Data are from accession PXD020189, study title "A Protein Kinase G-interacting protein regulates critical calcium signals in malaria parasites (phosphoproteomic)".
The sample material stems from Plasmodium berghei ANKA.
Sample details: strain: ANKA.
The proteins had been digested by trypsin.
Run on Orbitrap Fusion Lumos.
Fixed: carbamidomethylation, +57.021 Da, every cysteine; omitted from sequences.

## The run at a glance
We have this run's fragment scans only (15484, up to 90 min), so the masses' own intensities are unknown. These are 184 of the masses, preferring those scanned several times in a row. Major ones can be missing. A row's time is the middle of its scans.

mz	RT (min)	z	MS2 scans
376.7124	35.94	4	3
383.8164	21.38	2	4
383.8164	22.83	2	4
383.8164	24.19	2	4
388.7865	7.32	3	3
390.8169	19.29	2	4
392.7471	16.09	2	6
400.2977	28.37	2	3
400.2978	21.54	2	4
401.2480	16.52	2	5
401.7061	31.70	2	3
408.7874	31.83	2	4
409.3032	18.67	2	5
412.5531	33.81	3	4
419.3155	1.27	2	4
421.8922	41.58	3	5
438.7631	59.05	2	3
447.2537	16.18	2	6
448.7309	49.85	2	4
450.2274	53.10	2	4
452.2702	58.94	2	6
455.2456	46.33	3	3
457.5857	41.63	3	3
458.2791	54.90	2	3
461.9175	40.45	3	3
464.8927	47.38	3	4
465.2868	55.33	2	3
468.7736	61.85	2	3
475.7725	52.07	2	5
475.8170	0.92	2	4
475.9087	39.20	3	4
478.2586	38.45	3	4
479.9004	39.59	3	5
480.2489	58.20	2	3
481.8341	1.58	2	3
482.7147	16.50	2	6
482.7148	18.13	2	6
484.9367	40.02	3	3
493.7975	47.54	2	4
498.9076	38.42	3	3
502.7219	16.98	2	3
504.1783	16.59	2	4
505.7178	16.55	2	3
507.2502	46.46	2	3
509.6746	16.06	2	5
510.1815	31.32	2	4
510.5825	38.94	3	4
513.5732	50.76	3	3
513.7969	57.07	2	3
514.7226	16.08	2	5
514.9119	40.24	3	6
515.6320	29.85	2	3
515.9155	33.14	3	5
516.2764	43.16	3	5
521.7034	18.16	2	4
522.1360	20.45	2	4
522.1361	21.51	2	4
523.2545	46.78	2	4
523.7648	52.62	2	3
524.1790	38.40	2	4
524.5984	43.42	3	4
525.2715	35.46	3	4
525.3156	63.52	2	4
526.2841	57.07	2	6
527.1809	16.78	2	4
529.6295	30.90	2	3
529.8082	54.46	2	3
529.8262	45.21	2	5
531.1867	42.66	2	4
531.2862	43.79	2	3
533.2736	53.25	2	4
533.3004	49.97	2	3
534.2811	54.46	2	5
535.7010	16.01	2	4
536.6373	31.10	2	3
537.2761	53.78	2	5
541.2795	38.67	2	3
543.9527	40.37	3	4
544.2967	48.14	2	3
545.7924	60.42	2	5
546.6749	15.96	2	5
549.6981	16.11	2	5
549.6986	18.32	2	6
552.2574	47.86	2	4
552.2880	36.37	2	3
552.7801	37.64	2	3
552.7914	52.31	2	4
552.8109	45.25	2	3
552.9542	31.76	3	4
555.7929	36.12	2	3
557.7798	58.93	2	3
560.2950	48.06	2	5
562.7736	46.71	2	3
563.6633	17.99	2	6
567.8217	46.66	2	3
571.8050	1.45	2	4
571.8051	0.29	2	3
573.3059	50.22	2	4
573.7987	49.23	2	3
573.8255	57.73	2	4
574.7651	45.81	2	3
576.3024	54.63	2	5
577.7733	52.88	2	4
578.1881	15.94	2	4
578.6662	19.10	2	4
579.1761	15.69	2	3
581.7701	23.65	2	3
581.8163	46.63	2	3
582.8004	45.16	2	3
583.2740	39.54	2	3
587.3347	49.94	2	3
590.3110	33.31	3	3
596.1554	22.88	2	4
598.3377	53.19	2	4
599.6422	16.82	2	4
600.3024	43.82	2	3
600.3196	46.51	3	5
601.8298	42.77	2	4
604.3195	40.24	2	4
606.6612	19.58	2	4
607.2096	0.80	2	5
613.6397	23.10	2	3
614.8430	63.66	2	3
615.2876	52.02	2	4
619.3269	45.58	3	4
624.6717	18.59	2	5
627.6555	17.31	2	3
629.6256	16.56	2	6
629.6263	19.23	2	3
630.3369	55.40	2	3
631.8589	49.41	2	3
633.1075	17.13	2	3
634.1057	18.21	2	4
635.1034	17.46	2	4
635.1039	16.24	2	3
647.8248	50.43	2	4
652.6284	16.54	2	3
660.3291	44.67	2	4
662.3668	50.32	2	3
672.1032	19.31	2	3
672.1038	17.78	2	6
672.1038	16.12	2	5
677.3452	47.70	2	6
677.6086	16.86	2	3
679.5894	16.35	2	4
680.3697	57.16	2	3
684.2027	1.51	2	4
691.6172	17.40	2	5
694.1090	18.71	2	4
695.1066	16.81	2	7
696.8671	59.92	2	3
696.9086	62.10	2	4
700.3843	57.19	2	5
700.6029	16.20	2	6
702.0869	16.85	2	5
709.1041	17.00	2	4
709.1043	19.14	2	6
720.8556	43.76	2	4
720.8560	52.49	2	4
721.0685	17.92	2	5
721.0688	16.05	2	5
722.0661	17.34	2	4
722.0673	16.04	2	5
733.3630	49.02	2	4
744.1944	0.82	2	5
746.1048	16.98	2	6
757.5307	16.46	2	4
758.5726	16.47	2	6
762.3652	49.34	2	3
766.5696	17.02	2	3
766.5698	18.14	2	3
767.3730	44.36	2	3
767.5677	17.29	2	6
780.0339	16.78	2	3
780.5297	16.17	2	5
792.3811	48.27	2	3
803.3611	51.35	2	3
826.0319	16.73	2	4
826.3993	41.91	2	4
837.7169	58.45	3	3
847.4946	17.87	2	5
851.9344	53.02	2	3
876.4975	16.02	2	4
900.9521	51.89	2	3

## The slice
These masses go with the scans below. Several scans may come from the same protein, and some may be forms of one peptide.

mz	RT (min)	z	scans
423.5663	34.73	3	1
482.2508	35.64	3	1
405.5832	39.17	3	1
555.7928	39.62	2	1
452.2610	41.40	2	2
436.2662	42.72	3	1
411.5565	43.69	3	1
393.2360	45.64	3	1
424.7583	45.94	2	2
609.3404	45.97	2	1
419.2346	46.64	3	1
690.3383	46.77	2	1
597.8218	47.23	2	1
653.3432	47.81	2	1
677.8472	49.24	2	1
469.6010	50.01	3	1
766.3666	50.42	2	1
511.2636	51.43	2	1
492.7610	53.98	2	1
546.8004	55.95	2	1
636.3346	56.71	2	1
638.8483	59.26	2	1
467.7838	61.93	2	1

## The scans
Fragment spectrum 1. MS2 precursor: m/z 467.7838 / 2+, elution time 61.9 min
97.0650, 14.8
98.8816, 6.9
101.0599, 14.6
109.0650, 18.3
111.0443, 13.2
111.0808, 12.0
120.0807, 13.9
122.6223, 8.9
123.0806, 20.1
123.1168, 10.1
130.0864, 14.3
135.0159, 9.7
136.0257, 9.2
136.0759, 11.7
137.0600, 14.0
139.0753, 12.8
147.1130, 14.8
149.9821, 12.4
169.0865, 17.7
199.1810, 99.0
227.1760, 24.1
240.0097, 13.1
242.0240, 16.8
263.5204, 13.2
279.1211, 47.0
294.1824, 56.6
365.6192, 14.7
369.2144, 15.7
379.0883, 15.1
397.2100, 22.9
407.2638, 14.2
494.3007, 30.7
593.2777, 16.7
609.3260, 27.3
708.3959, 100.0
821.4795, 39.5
What it could be: {"IIVDSIFK": "99%"}
Source protein: Repetitive organellar protein, putative (PBANKA_0301000, A0A509AHG7)
Peak labels: 708.3959 -> y6; 199.1810 -> a2; 294.1824 -> y2; 821.4795 -> y7; 494.3007 -> y4; 609.3260 -> y5; 227.1760 -> b2; 147.1130 -> y1; 130.0864 -> y1-NH3; 407.2638 -> y3; 120.0807 -> imm. F

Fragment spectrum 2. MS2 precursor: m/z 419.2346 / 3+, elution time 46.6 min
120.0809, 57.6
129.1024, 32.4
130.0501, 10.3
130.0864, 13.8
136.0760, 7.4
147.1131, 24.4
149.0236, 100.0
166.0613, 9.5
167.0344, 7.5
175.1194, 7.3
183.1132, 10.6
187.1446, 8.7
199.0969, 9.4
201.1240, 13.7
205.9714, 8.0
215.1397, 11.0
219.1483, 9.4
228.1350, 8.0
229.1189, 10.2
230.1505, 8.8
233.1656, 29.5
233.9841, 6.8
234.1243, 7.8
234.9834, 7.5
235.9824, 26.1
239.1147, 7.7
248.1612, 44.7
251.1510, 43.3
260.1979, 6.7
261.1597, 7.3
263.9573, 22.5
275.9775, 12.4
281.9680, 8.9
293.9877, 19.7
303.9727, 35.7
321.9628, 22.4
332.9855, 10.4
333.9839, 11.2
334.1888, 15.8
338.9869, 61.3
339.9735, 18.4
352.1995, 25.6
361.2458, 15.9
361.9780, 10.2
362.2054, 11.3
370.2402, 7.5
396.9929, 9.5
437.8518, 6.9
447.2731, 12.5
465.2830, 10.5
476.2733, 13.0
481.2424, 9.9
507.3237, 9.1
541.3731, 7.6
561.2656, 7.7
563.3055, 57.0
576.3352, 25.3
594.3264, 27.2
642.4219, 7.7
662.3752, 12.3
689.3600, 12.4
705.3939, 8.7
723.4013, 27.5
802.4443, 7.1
What it could be: {"IHTIEVSDLTK": "99%"}
Source protein: Repetitive organellar protein, putative (PBANKA_0301000, A0A509AHG7)
Peak labels: 563.3055 -> y5; 248.1612 -> y2; 251.1510 -> b2; 129.1024 -> y1-H2O; 594.3264 -> b5; 352.1995 -> b3; 147.1131 -> y1; 361.2458 -> y3; 334.1888 -> b3-H2O; 130.0864 -> y1-NH3; 476.2733 -> y4; 447.2731 -> b4-H2O; 662.3752 -> y6; 465.2830 -> b4; 481.2424 -> internal HTIE; 230.1505 -> y2-H2O

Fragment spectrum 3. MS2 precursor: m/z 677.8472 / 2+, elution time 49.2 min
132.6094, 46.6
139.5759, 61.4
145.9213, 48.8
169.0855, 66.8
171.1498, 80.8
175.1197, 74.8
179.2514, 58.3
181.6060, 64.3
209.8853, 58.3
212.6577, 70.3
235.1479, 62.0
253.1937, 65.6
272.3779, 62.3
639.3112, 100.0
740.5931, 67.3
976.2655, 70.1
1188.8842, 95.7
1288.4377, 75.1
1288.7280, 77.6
What it could be: not identified

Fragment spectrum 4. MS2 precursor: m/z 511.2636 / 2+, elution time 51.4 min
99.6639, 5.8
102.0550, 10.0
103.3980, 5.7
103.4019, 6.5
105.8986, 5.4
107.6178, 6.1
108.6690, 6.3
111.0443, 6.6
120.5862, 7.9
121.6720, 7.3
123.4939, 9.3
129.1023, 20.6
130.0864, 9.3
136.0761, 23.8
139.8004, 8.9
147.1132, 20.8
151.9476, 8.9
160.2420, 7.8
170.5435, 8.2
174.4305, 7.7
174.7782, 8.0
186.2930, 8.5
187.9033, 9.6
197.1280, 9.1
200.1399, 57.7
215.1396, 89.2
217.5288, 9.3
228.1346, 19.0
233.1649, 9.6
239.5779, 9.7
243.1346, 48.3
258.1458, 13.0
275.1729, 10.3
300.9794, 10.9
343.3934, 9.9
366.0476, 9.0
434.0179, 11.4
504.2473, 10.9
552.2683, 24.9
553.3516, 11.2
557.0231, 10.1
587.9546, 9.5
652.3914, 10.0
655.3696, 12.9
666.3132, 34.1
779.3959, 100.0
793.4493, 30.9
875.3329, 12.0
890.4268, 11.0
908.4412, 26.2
What it could be: {"LEINFEEK": "99%"}
Source protein: Repetitive organellar protein, putative (PBANKA_0301000, A0A509AHG7)
Peak labels: 779.3959 -> y6; 215.1396 -> a2; 200.1399 -> internal IN-CO; 243.1346 -> b2; 666.3132 -> y5; 908.4412 -> y7; 552.2683 -> y4; 147.1132 -> y1; 129.1023 -> y1-H2O; 228.1346 -> internal IN; 258.1458 -> y2-H2O; 890.4268 -> y7-H2O; 504.2473 -> internal EINF; 102.0550 -> imm. E; 130.0864 -> y1-NH3

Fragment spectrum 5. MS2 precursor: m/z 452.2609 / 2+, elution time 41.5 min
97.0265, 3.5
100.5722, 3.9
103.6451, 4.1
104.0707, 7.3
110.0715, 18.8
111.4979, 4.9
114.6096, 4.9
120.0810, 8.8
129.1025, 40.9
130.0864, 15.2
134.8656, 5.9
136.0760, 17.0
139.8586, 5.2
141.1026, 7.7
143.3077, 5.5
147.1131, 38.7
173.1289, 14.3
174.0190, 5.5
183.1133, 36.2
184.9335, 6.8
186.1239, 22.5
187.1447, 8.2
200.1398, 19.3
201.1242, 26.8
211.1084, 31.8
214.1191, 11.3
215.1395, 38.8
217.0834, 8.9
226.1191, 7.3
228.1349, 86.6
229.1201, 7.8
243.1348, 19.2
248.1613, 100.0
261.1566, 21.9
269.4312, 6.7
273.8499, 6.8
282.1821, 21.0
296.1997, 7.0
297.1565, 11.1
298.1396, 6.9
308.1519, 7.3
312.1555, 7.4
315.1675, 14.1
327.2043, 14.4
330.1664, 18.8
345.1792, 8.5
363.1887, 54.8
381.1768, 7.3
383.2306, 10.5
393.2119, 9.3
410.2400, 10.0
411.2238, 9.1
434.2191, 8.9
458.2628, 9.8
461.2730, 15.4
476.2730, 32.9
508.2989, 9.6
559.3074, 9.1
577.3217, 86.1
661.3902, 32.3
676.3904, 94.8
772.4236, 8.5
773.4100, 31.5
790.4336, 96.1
What it could be: {"INVTIDTK": "99%"}
Source protein: Secreted ookinete protein (PBANKA_1113400, A0A509ANV7)
Peak labels: 248.1613 -> y2; 790.4336 -> y7; 676.3904 -> y6; 228.1349 -> b2; 577.3217 -> y5; 363.1887 -> y3; 129.1025 -> y1-H2O; 215.1395 -> internal TI; 147.1131 -> y1; 183.1133 -> internal VT-H2O; 476.2730 -> y4; 211.1084 -> b2-NH3; 773.4100 -> y7-NH3; 201.1242 -> internal VT; 186.1239 -> internal NV-CO; 200.1398 -> a2; 330.1664 -> internal TID; 130.0864 -> y1-NH3; 327.2043 -> b3; 173.1289 -> internal VT-CO; 315.1675 -> internal NVT; 214.1191 -> internal NV; 297.1565 -> internal NVT-H2O; 410.2400 -> b4-H2O; 458.2628 -> y4-H2O; 411.2238 -> b4-NH3; 559.3074 -> y5-H2O; 217.0834 -> internal DT; 345.1792 -> y3-H2O; 772.4236 -> y7-H2O; 187.1447 -> internal TI-CO; 229.1201 -> internal ID; 312.1555 -> internal TID-H2O

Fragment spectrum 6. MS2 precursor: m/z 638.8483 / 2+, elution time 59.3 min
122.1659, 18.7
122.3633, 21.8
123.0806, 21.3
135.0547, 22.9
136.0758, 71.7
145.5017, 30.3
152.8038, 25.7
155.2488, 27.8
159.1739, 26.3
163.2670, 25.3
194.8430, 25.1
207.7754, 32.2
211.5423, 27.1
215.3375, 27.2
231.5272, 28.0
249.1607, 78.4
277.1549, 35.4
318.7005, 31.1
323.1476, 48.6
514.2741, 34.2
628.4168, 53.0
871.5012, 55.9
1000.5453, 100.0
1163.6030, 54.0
What it could be: {"IYENELNILR": "90%"}
Source protein: Repetitive organellar protein, putative (PBANKA_0301000, A0A509AHG7)
Peak labels: 1000.5453 -> y8; 249.1607 -> a2; 136.0758 -> imm. Y; 871.5012 -> y7; 1163.6030 -> y9; 628.4168 -> y5; 277.1549 -> b2

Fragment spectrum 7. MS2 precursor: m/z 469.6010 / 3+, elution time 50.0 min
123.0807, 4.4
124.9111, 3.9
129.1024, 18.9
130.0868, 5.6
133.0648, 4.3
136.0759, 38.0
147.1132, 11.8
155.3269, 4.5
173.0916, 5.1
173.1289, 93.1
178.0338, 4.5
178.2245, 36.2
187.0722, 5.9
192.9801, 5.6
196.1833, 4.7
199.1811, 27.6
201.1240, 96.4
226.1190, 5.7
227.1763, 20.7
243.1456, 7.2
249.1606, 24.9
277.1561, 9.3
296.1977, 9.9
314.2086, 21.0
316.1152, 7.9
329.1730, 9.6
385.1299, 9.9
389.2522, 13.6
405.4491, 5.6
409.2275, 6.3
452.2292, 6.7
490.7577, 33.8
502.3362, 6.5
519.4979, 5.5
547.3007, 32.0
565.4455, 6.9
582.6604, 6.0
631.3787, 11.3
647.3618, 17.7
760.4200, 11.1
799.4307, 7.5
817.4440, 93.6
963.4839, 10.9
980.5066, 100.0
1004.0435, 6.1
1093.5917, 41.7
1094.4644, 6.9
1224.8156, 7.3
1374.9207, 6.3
What it could be: {"ISILYGEELNKK": "99%"}
Source protein: Repetitive organellar protein, putative (PBANKA_0301000, A0A509AHG7)
Peak labels: 980.5066 -> y8; 201.1240 -> b2; 817.4440 -> y7; 173.1289 -> a2; 1093.5917 -> y9; 136.0759 -> imm. Y; 490.7577 -> y8^2; 547.3007 -> y9^2; 199.1811 -> internal IL-CO; 249.1606 -> internal LY-CO; 314.2086 -> b3; 227.1763 -> internal IL; 129.1024 -> y1-H2O; 647.3618 -> y11^2; 389.2522 -> y3; 147.1132 -> y1; 631.3787 -> y5; 760.4200 -> y6; 963.4839 -> y8-NH3; 296.1977 -> b3-H2O; 277.1561 -> internal LY; 316.1152 -> internal GEE; 799.4307 -> y7-H2O; 243.1456 -> internal NK; 502.3362 -> y4; 409.2275 -> y7^2; 187.0722 -> internal GE; 130.0868 -> y1-NH3

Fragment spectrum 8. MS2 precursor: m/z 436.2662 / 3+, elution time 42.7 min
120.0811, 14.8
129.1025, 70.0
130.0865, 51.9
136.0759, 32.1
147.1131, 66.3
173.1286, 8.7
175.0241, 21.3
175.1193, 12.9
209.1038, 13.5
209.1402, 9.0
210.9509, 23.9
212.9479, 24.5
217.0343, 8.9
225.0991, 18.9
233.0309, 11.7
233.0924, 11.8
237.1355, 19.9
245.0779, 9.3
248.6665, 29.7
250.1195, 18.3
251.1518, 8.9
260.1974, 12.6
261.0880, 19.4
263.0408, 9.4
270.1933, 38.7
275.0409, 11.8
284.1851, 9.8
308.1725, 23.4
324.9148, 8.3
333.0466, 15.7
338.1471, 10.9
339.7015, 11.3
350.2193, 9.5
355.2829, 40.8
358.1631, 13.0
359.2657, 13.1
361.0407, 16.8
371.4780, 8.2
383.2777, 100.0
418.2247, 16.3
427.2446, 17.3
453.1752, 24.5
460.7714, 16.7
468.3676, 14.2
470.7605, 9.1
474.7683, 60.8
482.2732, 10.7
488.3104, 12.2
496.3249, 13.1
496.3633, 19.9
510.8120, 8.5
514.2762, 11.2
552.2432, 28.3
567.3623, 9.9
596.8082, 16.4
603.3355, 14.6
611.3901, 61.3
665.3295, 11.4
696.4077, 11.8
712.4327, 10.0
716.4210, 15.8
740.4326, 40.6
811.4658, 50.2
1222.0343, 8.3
What it could be: {"RIIIDEAHVIK": "99%"}
Source protein: DNA repair protein RAD5, putative (PBANKA_1356400, A0A509ASZ4)
Peak labels: 383.2777 -> b3; 129.1025 -> y1-H2O; 147.1131 -> y1; 611.3901 -> b5; 474.7683 -> b8^2; 130.0865 -> y1-NH3; 811.4658 -> b7; 355.2829 -> a3; 740.4326 -> b6; 270.1933 -> b2; 248.6665 -> y4^2; 453.1752 -> internal DEAH; 308.1725 -> internal AHV; 496.3633 -> b4; 237.1355 -> internal HV; 468.3676 -> a4; 209.1038 -> internal AH; 496.3249 -> y4; 359.2657 -> y3; 358.1631 -> internal IDE; 260.1974 -> y2; 696.4077 -> y6; 339.7015 -> y6-H2O^2; 338.1471 -> internal EAH; 712.4327 -> a6; 567.3623 -> y5; 284.1851 -> y5^2; 350.2193 -> internal HVI; 245.0779 -> internal DE; 209.1402 -> internal HV-CO

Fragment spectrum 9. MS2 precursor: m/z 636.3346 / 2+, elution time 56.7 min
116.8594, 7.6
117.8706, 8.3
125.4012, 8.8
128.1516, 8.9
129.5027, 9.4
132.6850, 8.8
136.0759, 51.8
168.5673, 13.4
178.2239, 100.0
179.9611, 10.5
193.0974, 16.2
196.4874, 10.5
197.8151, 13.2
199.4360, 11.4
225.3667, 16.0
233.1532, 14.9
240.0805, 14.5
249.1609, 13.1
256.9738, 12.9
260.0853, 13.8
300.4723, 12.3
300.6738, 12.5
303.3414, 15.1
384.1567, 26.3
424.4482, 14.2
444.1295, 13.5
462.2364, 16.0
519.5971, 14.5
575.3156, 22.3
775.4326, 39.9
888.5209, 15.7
What it could be: {"GYYISIISNNK": "90%"}
Source protein: Secreted ookinete protein (PBANKA_1113400, A0A509ANV7)
Peak labels: 136.0759 -> imm. Y; 775.4326 -> y7; 384.1567 -> b3; 575.3156 -> y5; 193.0974 -> a2; 462.2364 -> y4; 888.5209 -> y8

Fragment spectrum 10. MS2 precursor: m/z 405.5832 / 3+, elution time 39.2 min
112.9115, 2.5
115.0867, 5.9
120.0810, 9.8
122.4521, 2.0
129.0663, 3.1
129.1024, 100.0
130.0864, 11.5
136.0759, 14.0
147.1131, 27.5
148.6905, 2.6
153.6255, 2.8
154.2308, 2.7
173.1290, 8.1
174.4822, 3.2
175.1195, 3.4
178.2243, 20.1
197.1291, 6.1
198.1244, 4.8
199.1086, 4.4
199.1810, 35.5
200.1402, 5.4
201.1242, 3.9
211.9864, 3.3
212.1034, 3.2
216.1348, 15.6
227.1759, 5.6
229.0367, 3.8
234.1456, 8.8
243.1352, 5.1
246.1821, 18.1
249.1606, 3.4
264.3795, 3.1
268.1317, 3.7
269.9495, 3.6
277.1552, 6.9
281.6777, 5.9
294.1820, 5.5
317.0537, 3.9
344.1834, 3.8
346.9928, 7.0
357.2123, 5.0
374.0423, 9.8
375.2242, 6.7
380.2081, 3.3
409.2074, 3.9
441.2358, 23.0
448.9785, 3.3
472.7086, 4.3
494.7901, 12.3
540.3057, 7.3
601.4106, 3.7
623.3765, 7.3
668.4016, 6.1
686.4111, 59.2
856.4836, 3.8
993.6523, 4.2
What it could be: {"ILSSKPTIEVK": "95%"}
Source protein: DNA repair protein RAD5, putative (PBANKA_1356400, A0A509ASZ4)
Peak labels: 129.1024 -> y1-H2O; 686.4111 -> y6; 199.1810 -> a2; 147.1131 -> y1; 441.2358 -> internal PTIE; 246.1821 -> y2; 494.7901 -> y9^2; 130.0864 -> y1-NH3; 540.3057 -> internal PTIEV; 375.2242 -> y3; 668.4016 -> y6-H2O; 227.1759 -> b2; 357.2123 -> y3-H2O; 344.1834 -> internal TIE

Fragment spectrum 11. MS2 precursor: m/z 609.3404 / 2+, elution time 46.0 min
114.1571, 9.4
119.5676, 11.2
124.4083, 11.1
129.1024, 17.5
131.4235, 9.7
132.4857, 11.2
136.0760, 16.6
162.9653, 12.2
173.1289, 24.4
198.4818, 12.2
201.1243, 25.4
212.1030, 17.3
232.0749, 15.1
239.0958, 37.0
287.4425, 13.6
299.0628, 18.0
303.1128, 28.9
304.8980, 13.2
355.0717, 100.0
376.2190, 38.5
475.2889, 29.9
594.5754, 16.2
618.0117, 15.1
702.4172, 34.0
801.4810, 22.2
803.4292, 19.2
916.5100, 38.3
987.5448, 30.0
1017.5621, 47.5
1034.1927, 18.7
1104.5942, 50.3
What it could be: {"ISTDVNLVTQK": "99%"}
Source protein: DNA repair protein RAD5, putative (PBANKA_1356400, A0A509ASZ4)
Peak labels: 1104.5942 -> y10; 1017.5621 -> y9; 376.2190 -> y3; 916.5100 -> y8; 702.4172 -> y6; 475.2889 -> y4; 201.1243 -> b2; 173.1289 -> a2; 801.4810 -> y7; 129.1024 -> y1-H2O

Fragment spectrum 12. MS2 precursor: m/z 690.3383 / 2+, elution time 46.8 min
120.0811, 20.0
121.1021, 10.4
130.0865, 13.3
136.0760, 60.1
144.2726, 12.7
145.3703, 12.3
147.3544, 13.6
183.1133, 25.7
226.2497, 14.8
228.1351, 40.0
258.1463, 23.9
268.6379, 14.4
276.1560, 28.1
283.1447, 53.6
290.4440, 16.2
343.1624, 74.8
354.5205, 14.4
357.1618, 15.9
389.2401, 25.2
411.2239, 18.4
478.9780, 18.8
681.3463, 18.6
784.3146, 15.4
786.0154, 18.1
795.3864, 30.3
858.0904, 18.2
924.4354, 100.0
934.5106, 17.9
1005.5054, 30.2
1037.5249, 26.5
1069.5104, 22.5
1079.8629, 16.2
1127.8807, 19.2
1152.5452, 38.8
What it could be: {"LNDIENEYIEK": "99%"}
Source protein: Repetitive organellar protein, putative (PBANKA_0301000, A0A509AHG7)
Peak labels: 924.4354 -> y7; 343.1624 -> b3; 136.0760 -> imm. Y; 228.1351 -> b2; 1152.5452 -> y9; 795.3864 -> y6; 276.1560 -> y2; 1037.5249 -> y8; 389.2401 -> y3; 258.1463 -> y2-H2O; 681.3463 -> y5; 130.0865 -> y1-NH3

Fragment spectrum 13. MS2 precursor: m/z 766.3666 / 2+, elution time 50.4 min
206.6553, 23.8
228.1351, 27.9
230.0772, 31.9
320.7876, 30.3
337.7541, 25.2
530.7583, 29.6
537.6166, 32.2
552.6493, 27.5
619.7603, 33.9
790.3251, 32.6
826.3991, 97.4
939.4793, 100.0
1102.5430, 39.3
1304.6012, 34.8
What it could be: {"INDSYISSNDYIK": "90%"}
Source protein: DNA repair protein RAD5, putative (PBANKA_1356400, A0A509ASZ4)
Peak labels: 939.4793 -> y8; 826.3991 -> y7; 1102.5430 -> y9; 1304.6012 -> y11; 230.0772 -> internal ND; 228.1351 -> b2

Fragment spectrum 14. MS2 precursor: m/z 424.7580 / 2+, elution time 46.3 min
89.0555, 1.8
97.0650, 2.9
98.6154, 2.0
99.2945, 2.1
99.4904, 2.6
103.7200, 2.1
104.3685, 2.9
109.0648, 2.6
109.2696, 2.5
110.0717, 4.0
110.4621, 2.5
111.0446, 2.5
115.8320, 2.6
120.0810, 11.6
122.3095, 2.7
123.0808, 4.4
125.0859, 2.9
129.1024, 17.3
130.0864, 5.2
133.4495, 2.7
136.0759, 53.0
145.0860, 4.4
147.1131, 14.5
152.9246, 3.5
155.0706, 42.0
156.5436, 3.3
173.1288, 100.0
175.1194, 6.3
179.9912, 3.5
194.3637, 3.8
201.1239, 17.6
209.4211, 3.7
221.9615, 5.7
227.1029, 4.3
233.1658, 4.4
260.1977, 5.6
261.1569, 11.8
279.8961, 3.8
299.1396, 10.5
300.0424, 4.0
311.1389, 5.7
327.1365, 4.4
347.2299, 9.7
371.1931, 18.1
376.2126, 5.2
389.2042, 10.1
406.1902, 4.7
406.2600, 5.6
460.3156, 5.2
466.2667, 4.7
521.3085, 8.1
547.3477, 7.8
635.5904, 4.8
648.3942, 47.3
What it could be: {"SITSLSIK": "99%"}
Source protein: Repetitive organellar protein, putative (PBANKA_0301000, A0A509AHG7)
Peak labels: 173.1288 -> a2; 648.3942 -> y6; 371.1931 -> b4-H2O; 201.1239 -> b2; 129.1024 -> y1-H2O; 147.1131 -> y1; 389.2042 -> b4; 347.2299 -> y3; 547.3477 -> y5; 260.1977 -> y2; 130.0864 -> y1-NH3; 460.3156 -> y4

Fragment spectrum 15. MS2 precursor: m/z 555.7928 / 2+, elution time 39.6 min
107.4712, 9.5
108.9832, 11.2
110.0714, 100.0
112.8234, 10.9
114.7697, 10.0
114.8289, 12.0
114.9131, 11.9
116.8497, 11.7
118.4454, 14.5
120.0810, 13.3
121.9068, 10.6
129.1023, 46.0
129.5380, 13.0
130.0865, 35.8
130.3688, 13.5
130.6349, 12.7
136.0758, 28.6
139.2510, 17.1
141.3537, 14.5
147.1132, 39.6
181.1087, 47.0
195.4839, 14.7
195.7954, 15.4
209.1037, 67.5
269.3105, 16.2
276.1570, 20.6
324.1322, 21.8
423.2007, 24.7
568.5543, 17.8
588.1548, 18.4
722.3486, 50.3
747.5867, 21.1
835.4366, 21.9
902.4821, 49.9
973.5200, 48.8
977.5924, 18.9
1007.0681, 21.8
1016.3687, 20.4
What it could be: {"HADVVAELEK": "99%"}
Source protein: Repetitive organellar protein, putative (PBANKA_0301000, A0A509AHG7)
Peak labels: 110.0714 -> imm. H; 209.1037 -> b2; 722.3486 -> b7; 902.4821 -> y8; 973.5200 -> y9; 181.1087 -> a2; 129.1023 -> y1-H2O; 147.1132 -> y1; 130.0865 -> y1-NH3; 423.2007 -> b4; 835.4366 -> b8; 324.1322 -> b3; 276.1570 -> y2

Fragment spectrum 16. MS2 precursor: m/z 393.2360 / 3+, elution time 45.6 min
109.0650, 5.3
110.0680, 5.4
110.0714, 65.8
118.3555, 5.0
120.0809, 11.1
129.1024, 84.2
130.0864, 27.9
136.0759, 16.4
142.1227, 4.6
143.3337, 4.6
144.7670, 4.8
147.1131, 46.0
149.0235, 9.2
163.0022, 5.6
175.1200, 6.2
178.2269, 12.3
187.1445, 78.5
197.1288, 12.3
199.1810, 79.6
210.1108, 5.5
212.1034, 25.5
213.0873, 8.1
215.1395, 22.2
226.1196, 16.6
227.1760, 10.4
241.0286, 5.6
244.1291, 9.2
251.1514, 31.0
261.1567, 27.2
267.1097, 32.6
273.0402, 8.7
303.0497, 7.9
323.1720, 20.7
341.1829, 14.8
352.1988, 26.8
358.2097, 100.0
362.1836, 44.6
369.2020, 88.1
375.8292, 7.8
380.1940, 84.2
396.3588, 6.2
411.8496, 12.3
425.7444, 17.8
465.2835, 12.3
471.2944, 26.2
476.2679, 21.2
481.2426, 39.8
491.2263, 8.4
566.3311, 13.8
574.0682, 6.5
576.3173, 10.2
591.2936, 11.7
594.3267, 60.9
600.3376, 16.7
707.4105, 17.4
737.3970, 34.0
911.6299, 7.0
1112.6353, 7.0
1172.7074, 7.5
What it could be: {"LLTLHEIPNK": "99%"}
Source protein: DNA repair protein RAD5, putative (PBANKA_1356400, A0A509ASZ4)
Peak labels: 358.2097 -> y3; 369.2020 -> y6^2; 129.1024 -> y1-H2O; 380.1940 -> internal LHE; 199.1810 -> a2; 187.1445 -> internal LT-CO; 110.0714 -> imm. H; 147.1131 -> y1; 362.1836 -> internal LHE-H2O; 481.2426 -> internal TLHE; 737.3970 -> y6; 267.1097 -> internal HE; 251.1514 -> internal LH; 130.0864 -> y1-NH3; 261.1567 -> y2; 352.1988 -> internal TLH; 471.2944 -> y4; 212.1034 -> internal PN; 215.1395 -> internal LT; 476.2679 -> y8^2; 425.7444 -> y7^2; 707.4105 -> b6; 600.3376 -> y5; 341.1829 -> y3-NH3; 197.1288 -> internal LT-H2O; 465.2835 -> internal LTLH; 227.1760 -> b2; 244.1291 -> y2-NH3

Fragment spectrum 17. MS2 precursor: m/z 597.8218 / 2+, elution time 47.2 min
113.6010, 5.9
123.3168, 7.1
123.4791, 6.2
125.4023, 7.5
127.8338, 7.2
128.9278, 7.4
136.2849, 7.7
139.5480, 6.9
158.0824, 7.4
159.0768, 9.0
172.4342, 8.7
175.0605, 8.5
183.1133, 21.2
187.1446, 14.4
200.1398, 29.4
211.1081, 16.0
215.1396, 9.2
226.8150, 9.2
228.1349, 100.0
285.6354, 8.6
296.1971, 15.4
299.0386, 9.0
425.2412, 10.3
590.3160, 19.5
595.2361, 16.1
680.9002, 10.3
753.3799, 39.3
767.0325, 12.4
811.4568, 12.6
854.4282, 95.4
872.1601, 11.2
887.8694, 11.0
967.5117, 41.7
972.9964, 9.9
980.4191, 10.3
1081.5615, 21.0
What it could be: {"INITYSENIK": "99%"}
Source protein: Repetitive organellar protein, putative (PBANKA_0301000, A0A509AHG7)
Peak labels: 228.1349 -> b2; 854.4282 -> y7; 967.5117 -> y8; 753.3799 -> y6; 200.1398 -> a2; 1081.5615 -> y9; 590.3160 -> y5; 211.1081 -> b2-NH3; 187.1446 -> internal IT-CO; 425.2412 -> b4-NH3; 215.1396 -> internal IT

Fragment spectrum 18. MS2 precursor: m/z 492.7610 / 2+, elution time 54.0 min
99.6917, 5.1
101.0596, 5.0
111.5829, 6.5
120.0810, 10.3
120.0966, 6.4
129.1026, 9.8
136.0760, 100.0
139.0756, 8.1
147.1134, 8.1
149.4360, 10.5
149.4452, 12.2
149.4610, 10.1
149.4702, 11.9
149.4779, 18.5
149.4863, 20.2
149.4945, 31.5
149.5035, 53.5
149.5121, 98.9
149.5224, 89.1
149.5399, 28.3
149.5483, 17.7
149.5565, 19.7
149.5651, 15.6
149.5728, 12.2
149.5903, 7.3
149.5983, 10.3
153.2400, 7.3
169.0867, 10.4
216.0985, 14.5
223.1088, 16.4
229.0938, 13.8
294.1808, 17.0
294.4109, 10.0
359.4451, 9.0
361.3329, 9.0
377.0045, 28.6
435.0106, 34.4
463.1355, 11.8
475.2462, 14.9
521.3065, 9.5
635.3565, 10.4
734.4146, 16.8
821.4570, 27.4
What it could be: {"YSVNNLFK": "99%"}
Source protein: DNA repair protein RAD5, putative (PBANKA_1356400, A0A509ASZ4)
Peak labels: 136.0760 -> imm. Y; 821.4570 -> y7; 294.1808 -> y2; 734.4146 -> y6; 223.1088 -> a2; 635.3565 -> y5; 120.0810 -> imm. F; 129.1026 -> y1-H2O; 521.3065 -> y4; 147.1134 -> y1

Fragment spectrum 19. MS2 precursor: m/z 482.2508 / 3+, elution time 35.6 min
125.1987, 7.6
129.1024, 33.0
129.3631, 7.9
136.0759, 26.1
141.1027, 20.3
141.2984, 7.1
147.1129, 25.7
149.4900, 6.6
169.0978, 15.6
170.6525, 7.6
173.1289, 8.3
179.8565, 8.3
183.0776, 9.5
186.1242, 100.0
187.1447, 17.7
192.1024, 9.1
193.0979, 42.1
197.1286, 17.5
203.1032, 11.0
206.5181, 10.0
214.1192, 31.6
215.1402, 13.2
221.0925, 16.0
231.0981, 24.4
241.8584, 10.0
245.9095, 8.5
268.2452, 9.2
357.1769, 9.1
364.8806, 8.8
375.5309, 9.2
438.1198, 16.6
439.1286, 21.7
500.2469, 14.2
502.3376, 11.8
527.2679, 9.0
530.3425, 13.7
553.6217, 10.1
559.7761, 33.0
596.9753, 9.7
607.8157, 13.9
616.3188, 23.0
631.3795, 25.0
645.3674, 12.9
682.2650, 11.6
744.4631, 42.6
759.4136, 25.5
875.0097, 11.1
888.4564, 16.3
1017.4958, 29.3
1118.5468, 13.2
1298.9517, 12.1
What it could be: {"NVLTEENDNLRK": "99%"}
Source protein: Repetitive organellar protein, putative (PBANKA_0301000, A0A509AHG7)
Peak labels: 186.1242 -> a2; 129.1024 -> y1-H2O; 559.7761 -> y9^2; 214.1192 -> b2; 1017.4958 -> y8; 147.1129 -> y1; 759.4136 -> y6; 616.3188 -> y10^2; 888.4564 -> y7; 500.2469 -> y8-H2O^2; 530.3425 -> y4; 1118.5468 -> y9; 645.3674 -> y5

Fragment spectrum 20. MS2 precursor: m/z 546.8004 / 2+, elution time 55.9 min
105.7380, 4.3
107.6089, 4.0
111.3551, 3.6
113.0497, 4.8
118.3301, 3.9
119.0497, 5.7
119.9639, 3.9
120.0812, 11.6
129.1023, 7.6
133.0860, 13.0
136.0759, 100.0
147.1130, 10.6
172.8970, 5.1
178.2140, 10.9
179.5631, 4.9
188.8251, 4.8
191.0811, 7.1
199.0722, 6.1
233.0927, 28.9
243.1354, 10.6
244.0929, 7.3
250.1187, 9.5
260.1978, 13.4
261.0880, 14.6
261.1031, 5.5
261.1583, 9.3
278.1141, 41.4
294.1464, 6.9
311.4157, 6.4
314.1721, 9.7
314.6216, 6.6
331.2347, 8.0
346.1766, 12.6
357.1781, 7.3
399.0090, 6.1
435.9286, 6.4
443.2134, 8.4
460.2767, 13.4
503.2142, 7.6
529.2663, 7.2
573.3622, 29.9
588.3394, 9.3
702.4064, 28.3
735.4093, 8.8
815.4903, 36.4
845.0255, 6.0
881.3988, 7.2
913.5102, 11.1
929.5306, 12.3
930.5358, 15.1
What it could be: {"YNLEIEAIK": "99%"}
Source protein: Repetitive organellar protein, putative (PBANKA_0301000, A0A509AHG7)
Peak labels: 136.0759 -> imm. Y; 278.1141 -> b2; 815.4903 -> y7; 573.3622 -> y5; 702.4064 -> y6; 261.0880 -> b2-NH3; 460.2767 -> y4; 260.1978 -> y2; 929.5306 -> y8; 243.1354 -> internal LE; 147.1130 -> y1; 314.1721 -> internal IEA; 250.1187 -> a2; 443.2134 -> internal EIEA; 331.2347 -> y3; 129.1023 -> y1-H2O; 503.2142 -> b4-NH3; 357.1781 -> internal NLE

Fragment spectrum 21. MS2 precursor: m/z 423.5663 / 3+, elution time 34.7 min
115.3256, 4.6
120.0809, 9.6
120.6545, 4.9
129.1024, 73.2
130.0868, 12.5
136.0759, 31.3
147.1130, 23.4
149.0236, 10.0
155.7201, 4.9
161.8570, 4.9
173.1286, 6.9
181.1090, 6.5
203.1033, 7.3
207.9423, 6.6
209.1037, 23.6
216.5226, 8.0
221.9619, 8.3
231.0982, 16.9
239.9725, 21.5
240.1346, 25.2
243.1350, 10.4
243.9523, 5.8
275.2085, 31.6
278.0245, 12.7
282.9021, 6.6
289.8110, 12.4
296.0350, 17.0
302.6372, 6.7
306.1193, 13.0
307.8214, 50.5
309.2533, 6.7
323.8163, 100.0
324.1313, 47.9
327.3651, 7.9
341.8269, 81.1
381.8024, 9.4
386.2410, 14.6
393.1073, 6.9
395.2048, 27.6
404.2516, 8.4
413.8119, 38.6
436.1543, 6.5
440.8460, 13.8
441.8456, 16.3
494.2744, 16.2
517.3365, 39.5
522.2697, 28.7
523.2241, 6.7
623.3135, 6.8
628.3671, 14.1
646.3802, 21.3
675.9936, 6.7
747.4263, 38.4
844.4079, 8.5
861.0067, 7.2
What it could be: {"HADVVTELEKK": "99%"}
Source protein: Repetitive organellar protein, putative (PBANKA_0301000, A0A509AHG7)
Peak labels: 129.1024 -> y1-H2O; 324.1313 -> b3; 517.3365 -> y4; 747.4263 -> y6; 275.2085 -> y2; 522.2697 -> b5; 209.1037 -> b2; 147.1130 -> y1; 646.3802 -> y5; 494.2744 -> a5; 386.2410 -> y3-H2O; 628.3671 -> y5-H2O; 306.1193 -> b3-H2O; 130.0868 -> y1-NH3; 404.2516 -> y3; 623.3135 -> b6; 181.1090 -> a2

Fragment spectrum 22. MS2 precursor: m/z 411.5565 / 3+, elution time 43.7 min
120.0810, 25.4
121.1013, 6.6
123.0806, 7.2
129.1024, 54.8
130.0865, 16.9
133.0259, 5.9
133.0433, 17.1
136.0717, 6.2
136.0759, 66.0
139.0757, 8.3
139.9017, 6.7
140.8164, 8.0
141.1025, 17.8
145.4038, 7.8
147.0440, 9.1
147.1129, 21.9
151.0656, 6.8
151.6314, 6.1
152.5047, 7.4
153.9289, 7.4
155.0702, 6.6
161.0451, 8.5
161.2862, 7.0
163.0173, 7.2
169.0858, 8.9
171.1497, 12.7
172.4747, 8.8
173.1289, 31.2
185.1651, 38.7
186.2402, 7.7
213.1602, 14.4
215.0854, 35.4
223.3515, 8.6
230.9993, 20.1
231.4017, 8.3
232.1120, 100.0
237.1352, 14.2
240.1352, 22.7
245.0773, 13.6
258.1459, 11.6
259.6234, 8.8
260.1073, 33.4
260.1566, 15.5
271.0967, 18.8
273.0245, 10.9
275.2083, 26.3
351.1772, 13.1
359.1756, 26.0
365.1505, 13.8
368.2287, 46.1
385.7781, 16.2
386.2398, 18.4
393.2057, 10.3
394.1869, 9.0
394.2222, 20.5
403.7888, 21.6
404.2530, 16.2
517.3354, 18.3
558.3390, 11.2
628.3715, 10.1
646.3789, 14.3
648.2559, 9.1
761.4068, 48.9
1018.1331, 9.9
What it could be: {"CVVIDEIEKK": "99%"}
Source protein: Repetitive organellar protein, putative (PBANKA_0301000, A0A509AHG7)
Peak labels: 232.1120 -> a2; 129.1024 -> y1-H2O; 761.4068 -> y6; 260.1073 -> b2; 275.2083 -> y2; 359.1756 -> b3; 147.1129 -> y1; 386.2398 -> y3-H2O; 517.3354 -> y4; 133.0433 -> a1; 130.0865 -> y1-NH3; 404.2530 -> y3; 646.3789 -> y5; 628.3715 -> y5-H2O

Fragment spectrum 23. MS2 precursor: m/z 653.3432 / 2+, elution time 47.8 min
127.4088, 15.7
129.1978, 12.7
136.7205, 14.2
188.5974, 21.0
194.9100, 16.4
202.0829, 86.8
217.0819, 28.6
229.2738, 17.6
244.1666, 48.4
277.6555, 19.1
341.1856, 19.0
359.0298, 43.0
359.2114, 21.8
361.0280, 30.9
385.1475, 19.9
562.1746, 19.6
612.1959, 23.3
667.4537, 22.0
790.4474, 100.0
What it could be: {"NSSNIGVYINPK": "90%"}
Source protein: Transcription factor with AP2 domain(S) (PBANKA_1351300, A0A509ARC2)
Peak labels: 790.4474 -> y7; 202.0829 -> b2; 244.1666 -> y2; 385.1475 -> b4-H2O; 341.1856 -> y3-NH3

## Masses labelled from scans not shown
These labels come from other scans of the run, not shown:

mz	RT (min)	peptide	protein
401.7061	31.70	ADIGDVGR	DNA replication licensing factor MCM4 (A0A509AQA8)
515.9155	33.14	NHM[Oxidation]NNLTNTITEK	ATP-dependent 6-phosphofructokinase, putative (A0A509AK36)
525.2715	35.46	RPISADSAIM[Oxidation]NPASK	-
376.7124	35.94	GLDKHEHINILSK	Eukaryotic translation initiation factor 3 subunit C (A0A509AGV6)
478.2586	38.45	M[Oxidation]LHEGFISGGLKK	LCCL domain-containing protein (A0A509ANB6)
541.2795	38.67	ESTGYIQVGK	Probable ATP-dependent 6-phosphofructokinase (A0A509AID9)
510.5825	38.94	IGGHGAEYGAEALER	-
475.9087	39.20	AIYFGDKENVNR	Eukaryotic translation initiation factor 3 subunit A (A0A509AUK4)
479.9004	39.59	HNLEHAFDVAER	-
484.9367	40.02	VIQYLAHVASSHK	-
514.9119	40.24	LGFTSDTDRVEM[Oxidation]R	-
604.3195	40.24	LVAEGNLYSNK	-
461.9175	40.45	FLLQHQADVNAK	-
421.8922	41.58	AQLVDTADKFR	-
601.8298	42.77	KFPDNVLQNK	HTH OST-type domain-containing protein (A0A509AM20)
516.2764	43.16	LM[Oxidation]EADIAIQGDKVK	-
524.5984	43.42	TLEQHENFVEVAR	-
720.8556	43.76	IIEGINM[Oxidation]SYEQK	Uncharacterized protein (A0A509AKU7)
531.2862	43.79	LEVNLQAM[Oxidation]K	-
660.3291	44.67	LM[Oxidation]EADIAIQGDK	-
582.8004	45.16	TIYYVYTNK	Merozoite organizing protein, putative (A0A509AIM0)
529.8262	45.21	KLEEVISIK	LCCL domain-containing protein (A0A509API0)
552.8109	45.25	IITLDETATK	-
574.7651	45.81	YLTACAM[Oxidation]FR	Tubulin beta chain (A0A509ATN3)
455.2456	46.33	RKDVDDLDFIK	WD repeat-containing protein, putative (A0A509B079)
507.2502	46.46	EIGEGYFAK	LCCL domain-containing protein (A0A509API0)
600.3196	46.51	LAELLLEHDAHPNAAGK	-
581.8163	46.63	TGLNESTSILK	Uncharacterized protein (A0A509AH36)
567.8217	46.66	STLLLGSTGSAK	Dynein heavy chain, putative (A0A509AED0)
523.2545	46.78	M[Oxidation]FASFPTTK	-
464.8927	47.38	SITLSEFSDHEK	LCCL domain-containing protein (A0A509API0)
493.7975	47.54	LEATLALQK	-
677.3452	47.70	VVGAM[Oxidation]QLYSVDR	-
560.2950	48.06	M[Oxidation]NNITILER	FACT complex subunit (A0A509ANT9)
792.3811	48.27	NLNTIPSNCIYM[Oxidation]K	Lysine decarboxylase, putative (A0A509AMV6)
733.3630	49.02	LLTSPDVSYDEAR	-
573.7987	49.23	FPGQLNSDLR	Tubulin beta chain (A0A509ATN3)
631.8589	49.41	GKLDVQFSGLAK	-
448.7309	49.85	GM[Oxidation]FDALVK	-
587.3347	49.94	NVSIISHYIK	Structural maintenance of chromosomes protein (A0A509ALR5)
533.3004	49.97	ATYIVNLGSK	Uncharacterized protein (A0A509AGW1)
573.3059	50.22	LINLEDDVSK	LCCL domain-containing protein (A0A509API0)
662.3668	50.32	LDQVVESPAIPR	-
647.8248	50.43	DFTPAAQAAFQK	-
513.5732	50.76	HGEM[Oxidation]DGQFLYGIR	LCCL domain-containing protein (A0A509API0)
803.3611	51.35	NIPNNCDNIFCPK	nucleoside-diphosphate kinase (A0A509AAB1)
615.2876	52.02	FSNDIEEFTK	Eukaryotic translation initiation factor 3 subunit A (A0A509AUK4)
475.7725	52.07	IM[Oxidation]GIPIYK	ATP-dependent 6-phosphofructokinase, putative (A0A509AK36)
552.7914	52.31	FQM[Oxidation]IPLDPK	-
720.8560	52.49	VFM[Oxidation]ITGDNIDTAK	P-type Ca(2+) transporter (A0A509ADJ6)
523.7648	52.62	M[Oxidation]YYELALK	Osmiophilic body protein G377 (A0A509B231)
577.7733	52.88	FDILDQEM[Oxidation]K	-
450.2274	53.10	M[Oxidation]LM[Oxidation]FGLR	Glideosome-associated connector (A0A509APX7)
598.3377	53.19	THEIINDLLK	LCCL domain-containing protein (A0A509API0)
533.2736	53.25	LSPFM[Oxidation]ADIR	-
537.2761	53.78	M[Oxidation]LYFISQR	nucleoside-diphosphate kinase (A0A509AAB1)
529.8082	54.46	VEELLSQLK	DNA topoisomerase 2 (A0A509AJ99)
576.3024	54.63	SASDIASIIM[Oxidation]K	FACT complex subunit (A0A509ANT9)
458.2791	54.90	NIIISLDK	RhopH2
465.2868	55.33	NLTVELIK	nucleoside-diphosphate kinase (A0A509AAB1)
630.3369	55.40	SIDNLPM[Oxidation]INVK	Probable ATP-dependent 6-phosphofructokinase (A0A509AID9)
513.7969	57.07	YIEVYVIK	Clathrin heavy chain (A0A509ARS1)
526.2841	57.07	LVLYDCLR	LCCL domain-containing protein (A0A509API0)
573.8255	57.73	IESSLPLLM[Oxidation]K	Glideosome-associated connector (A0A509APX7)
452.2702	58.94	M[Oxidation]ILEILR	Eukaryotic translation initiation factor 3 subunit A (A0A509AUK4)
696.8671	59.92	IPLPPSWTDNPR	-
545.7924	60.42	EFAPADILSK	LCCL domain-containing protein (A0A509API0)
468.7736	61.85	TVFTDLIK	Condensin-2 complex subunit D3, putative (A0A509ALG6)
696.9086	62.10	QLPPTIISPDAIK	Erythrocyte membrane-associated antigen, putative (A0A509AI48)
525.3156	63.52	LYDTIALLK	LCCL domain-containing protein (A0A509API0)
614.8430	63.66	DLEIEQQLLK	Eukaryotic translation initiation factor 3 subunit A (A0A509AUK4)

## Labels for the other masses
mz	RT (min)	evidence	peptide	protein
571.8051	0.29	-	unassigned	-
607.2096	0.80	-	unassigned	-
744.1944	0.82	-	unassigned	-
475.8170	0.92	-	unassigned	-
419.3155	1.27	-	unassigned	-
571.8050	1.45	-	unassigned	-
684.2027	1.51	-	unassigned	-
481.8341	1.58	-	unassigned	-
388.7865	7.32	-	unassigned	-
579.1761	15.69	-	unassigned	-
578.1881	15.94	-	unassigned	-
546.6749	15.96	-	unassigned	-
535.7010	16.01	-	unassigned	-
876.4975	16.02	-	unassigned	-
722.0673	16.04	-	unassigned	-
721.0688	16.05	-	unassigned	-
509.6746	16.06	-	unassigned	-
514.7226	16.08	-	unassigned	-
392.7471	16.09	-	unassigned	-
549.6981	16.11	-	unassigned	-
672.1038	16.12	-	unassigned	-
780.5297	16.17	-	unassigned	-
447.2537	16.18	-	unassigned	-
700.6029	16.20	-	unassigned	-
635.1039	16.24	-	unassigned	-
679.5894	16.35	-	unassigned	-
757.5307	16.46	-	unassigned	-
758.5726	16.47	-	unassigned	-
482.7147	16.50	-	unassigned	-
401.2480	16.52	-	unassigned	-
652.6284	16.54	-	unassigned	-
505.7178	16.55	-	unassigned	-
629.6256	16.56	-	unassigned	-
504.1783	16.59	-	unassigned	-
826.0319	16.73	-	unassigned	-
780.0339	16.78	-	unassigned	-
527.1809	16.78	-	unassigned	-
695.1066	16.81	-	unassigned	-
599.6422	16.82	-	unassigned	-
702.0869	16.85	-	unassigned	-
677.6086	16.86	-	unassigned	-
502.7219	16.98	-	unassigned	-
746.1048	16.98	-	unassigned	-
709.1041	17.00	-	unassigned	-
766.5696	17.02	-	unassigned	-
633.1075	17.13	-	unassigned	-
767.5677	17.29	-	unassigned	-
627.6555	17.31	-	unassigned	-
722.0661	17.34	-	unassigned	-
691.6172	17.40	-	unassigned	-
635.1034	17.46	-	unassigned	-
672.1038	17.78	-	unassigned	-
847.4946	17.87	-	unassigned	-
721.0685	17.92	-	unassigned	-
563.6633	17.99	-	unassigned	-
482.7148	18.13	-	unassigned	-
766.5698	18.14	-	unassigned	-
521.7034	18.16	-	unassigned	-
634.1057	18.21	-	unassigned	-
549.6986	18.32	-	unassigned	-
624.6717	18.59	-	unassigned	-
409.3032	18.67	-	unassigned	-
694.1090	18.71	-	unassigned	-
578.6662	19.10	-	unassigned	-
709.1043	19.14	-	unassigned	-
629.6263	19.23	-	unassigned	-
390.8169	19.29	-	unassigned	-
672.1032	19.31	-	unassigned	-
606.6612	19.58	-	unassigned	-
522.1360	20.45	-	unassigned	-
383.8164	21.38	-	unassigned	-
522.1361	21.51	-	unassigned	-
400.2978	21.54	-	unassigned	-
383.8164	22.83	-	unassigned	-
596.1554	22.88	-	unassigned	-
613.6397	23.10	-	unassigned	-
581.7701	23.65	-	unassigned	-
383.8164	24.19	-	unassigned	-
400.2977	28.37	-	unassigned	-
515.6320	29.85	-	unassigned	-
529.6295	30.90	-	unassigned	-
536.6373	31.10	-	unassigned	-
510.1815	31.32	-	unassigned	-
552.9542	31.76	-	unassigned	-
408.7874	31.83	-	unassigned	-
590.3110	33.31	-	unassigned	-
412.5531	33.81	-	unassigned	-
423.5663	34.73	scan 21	HADVVTELEKK	Repetitive organellar protein, putative (A0A509AHG7)
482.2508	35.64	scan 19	NVLTEENDNLRK	Repetitive organellar protein, putative (A0A509AHG7)
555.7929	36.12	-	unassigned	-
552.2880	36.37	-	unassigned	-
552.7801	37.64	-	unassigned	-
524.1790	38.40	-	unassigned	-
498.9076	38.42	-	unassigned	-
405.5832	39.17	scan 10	ILSSKPTIEVK	DNA repair protein RAD5, putative (A0A509ASZ4)
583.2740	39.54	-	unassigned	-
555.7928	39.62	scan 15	HADVVAELEK	Repetitive organellar protein, putative (A0A509AHG7)
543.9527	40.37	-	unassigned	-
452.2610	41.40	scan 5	INVTIDTK	Secreted ookinete protein (A0A509ANV7)
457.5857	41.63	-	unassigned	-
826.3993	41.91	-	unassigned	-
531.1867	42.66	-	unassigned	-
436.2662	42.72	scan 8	RIIIDEAHVIK	DNA repair protein RAD5, putative (A0A509ASZ4)
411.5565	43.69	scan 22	CVVIDEIEKK	Repetitive organellar protein, putative (A0A509AHG7)
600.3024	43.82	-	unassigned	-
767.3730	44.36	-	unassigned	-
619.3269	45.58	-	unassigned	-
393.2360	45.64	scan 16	LLTLHEIPNK	DNA repair protein RAD5, putative (A0A509ASZ4)
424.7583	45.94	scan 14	SITSLSIK	Repetitive organellar protein, putative (A0A509AHG7)
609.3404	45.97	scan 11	ISTDVNLVTQK	DNA repair protein RAD5, putative (A0A509ASZ4)
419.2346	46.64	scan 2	IHTIEVSDLTK	Repetitive organellar protein, putative (A0A509AHG7)
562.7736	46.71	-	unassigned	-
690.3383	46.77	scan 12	LNDIENEYIEK	Repetitive organellar protein, putative (A0A509AHG7)
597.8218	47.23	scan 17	INITYSENIK	Repetitive organellar protein, putative (A0A509AHG7)
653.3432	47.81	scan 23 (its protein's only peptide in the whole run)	NSSNIGVYINPK	Transcription factor with AP2 domain(S) (A0A509ARC2) (rests on one peptide)
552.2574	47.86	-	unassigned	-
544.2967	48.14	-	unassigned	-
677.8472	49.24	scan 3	unassigned	-
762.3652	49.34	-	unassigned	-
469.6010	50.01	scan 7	ISILYGEELNKK	Repetitive organellar protein, putative (A0A509AHG7)
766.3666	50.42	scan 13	INDSYISSNDYIK	DNA repair protein RAD5, putative (A0A509ASZ4)
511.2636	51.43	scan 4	LEINFEEK	Repetitive organellar protein, putative (A0A509AHG7)
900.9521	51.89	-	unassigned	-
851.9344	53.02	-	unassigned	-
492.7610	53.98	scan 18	YSVNNLFK	DNA repair protein RAD5, putative (A0A509ASZ4)
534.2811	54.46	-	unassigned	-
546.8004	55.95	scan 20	YNLEIEAIK	Repetitive organellar protein, putative (A0A509AHG7)
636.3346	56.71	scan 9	GYYISIISNNK	Secreted ookinete protein (A0A509ANV7)
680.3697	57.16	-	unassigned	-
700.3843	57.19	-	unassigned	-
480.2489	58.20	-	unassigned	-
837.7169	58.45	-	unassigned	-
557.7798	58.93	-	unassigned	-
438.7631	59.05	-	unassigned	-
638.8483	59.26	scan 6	IYENELNILR	Repetitive organellar protein, putative (A0A509AHG7)
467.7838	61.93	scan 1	IIVDSIFK	Repetitive organellar protein, putative (A0A509AHG7)

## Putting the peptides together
- Scans 1, 2, 4, 6, 7, 12, 14, 15, 17, 19, 20, 21 and 22: 13 peptides of Repetitive organellar protein, putative (PBANKA_0301000, A0A509AHG7). These scans cover residues 86-93, 166-176, 253-260, 418-426, 442-452, 560-569, 632-641, 686-695, 723-733, 745-754, 897-904, 993-1004 and 1152-1163 of its 1623 residues.
- Scans 5 and 9: 2 peptides of Secreted ookinete protein (PBANKA_1113400, A0A509ANV7). These scans cover residues 278-288 and 607-614 of its 721 residues.
- Scans 8, 10, 11, 13, 16 and 18: 6 peptides of DNA repair protein RAD5, putative (PBANKA_1356400, A0A509ASZ4). These scans cover residues 154-166, 321-328, 773-783, 885-895, 1267-1276 and 1409-1419 of its 1433 residues.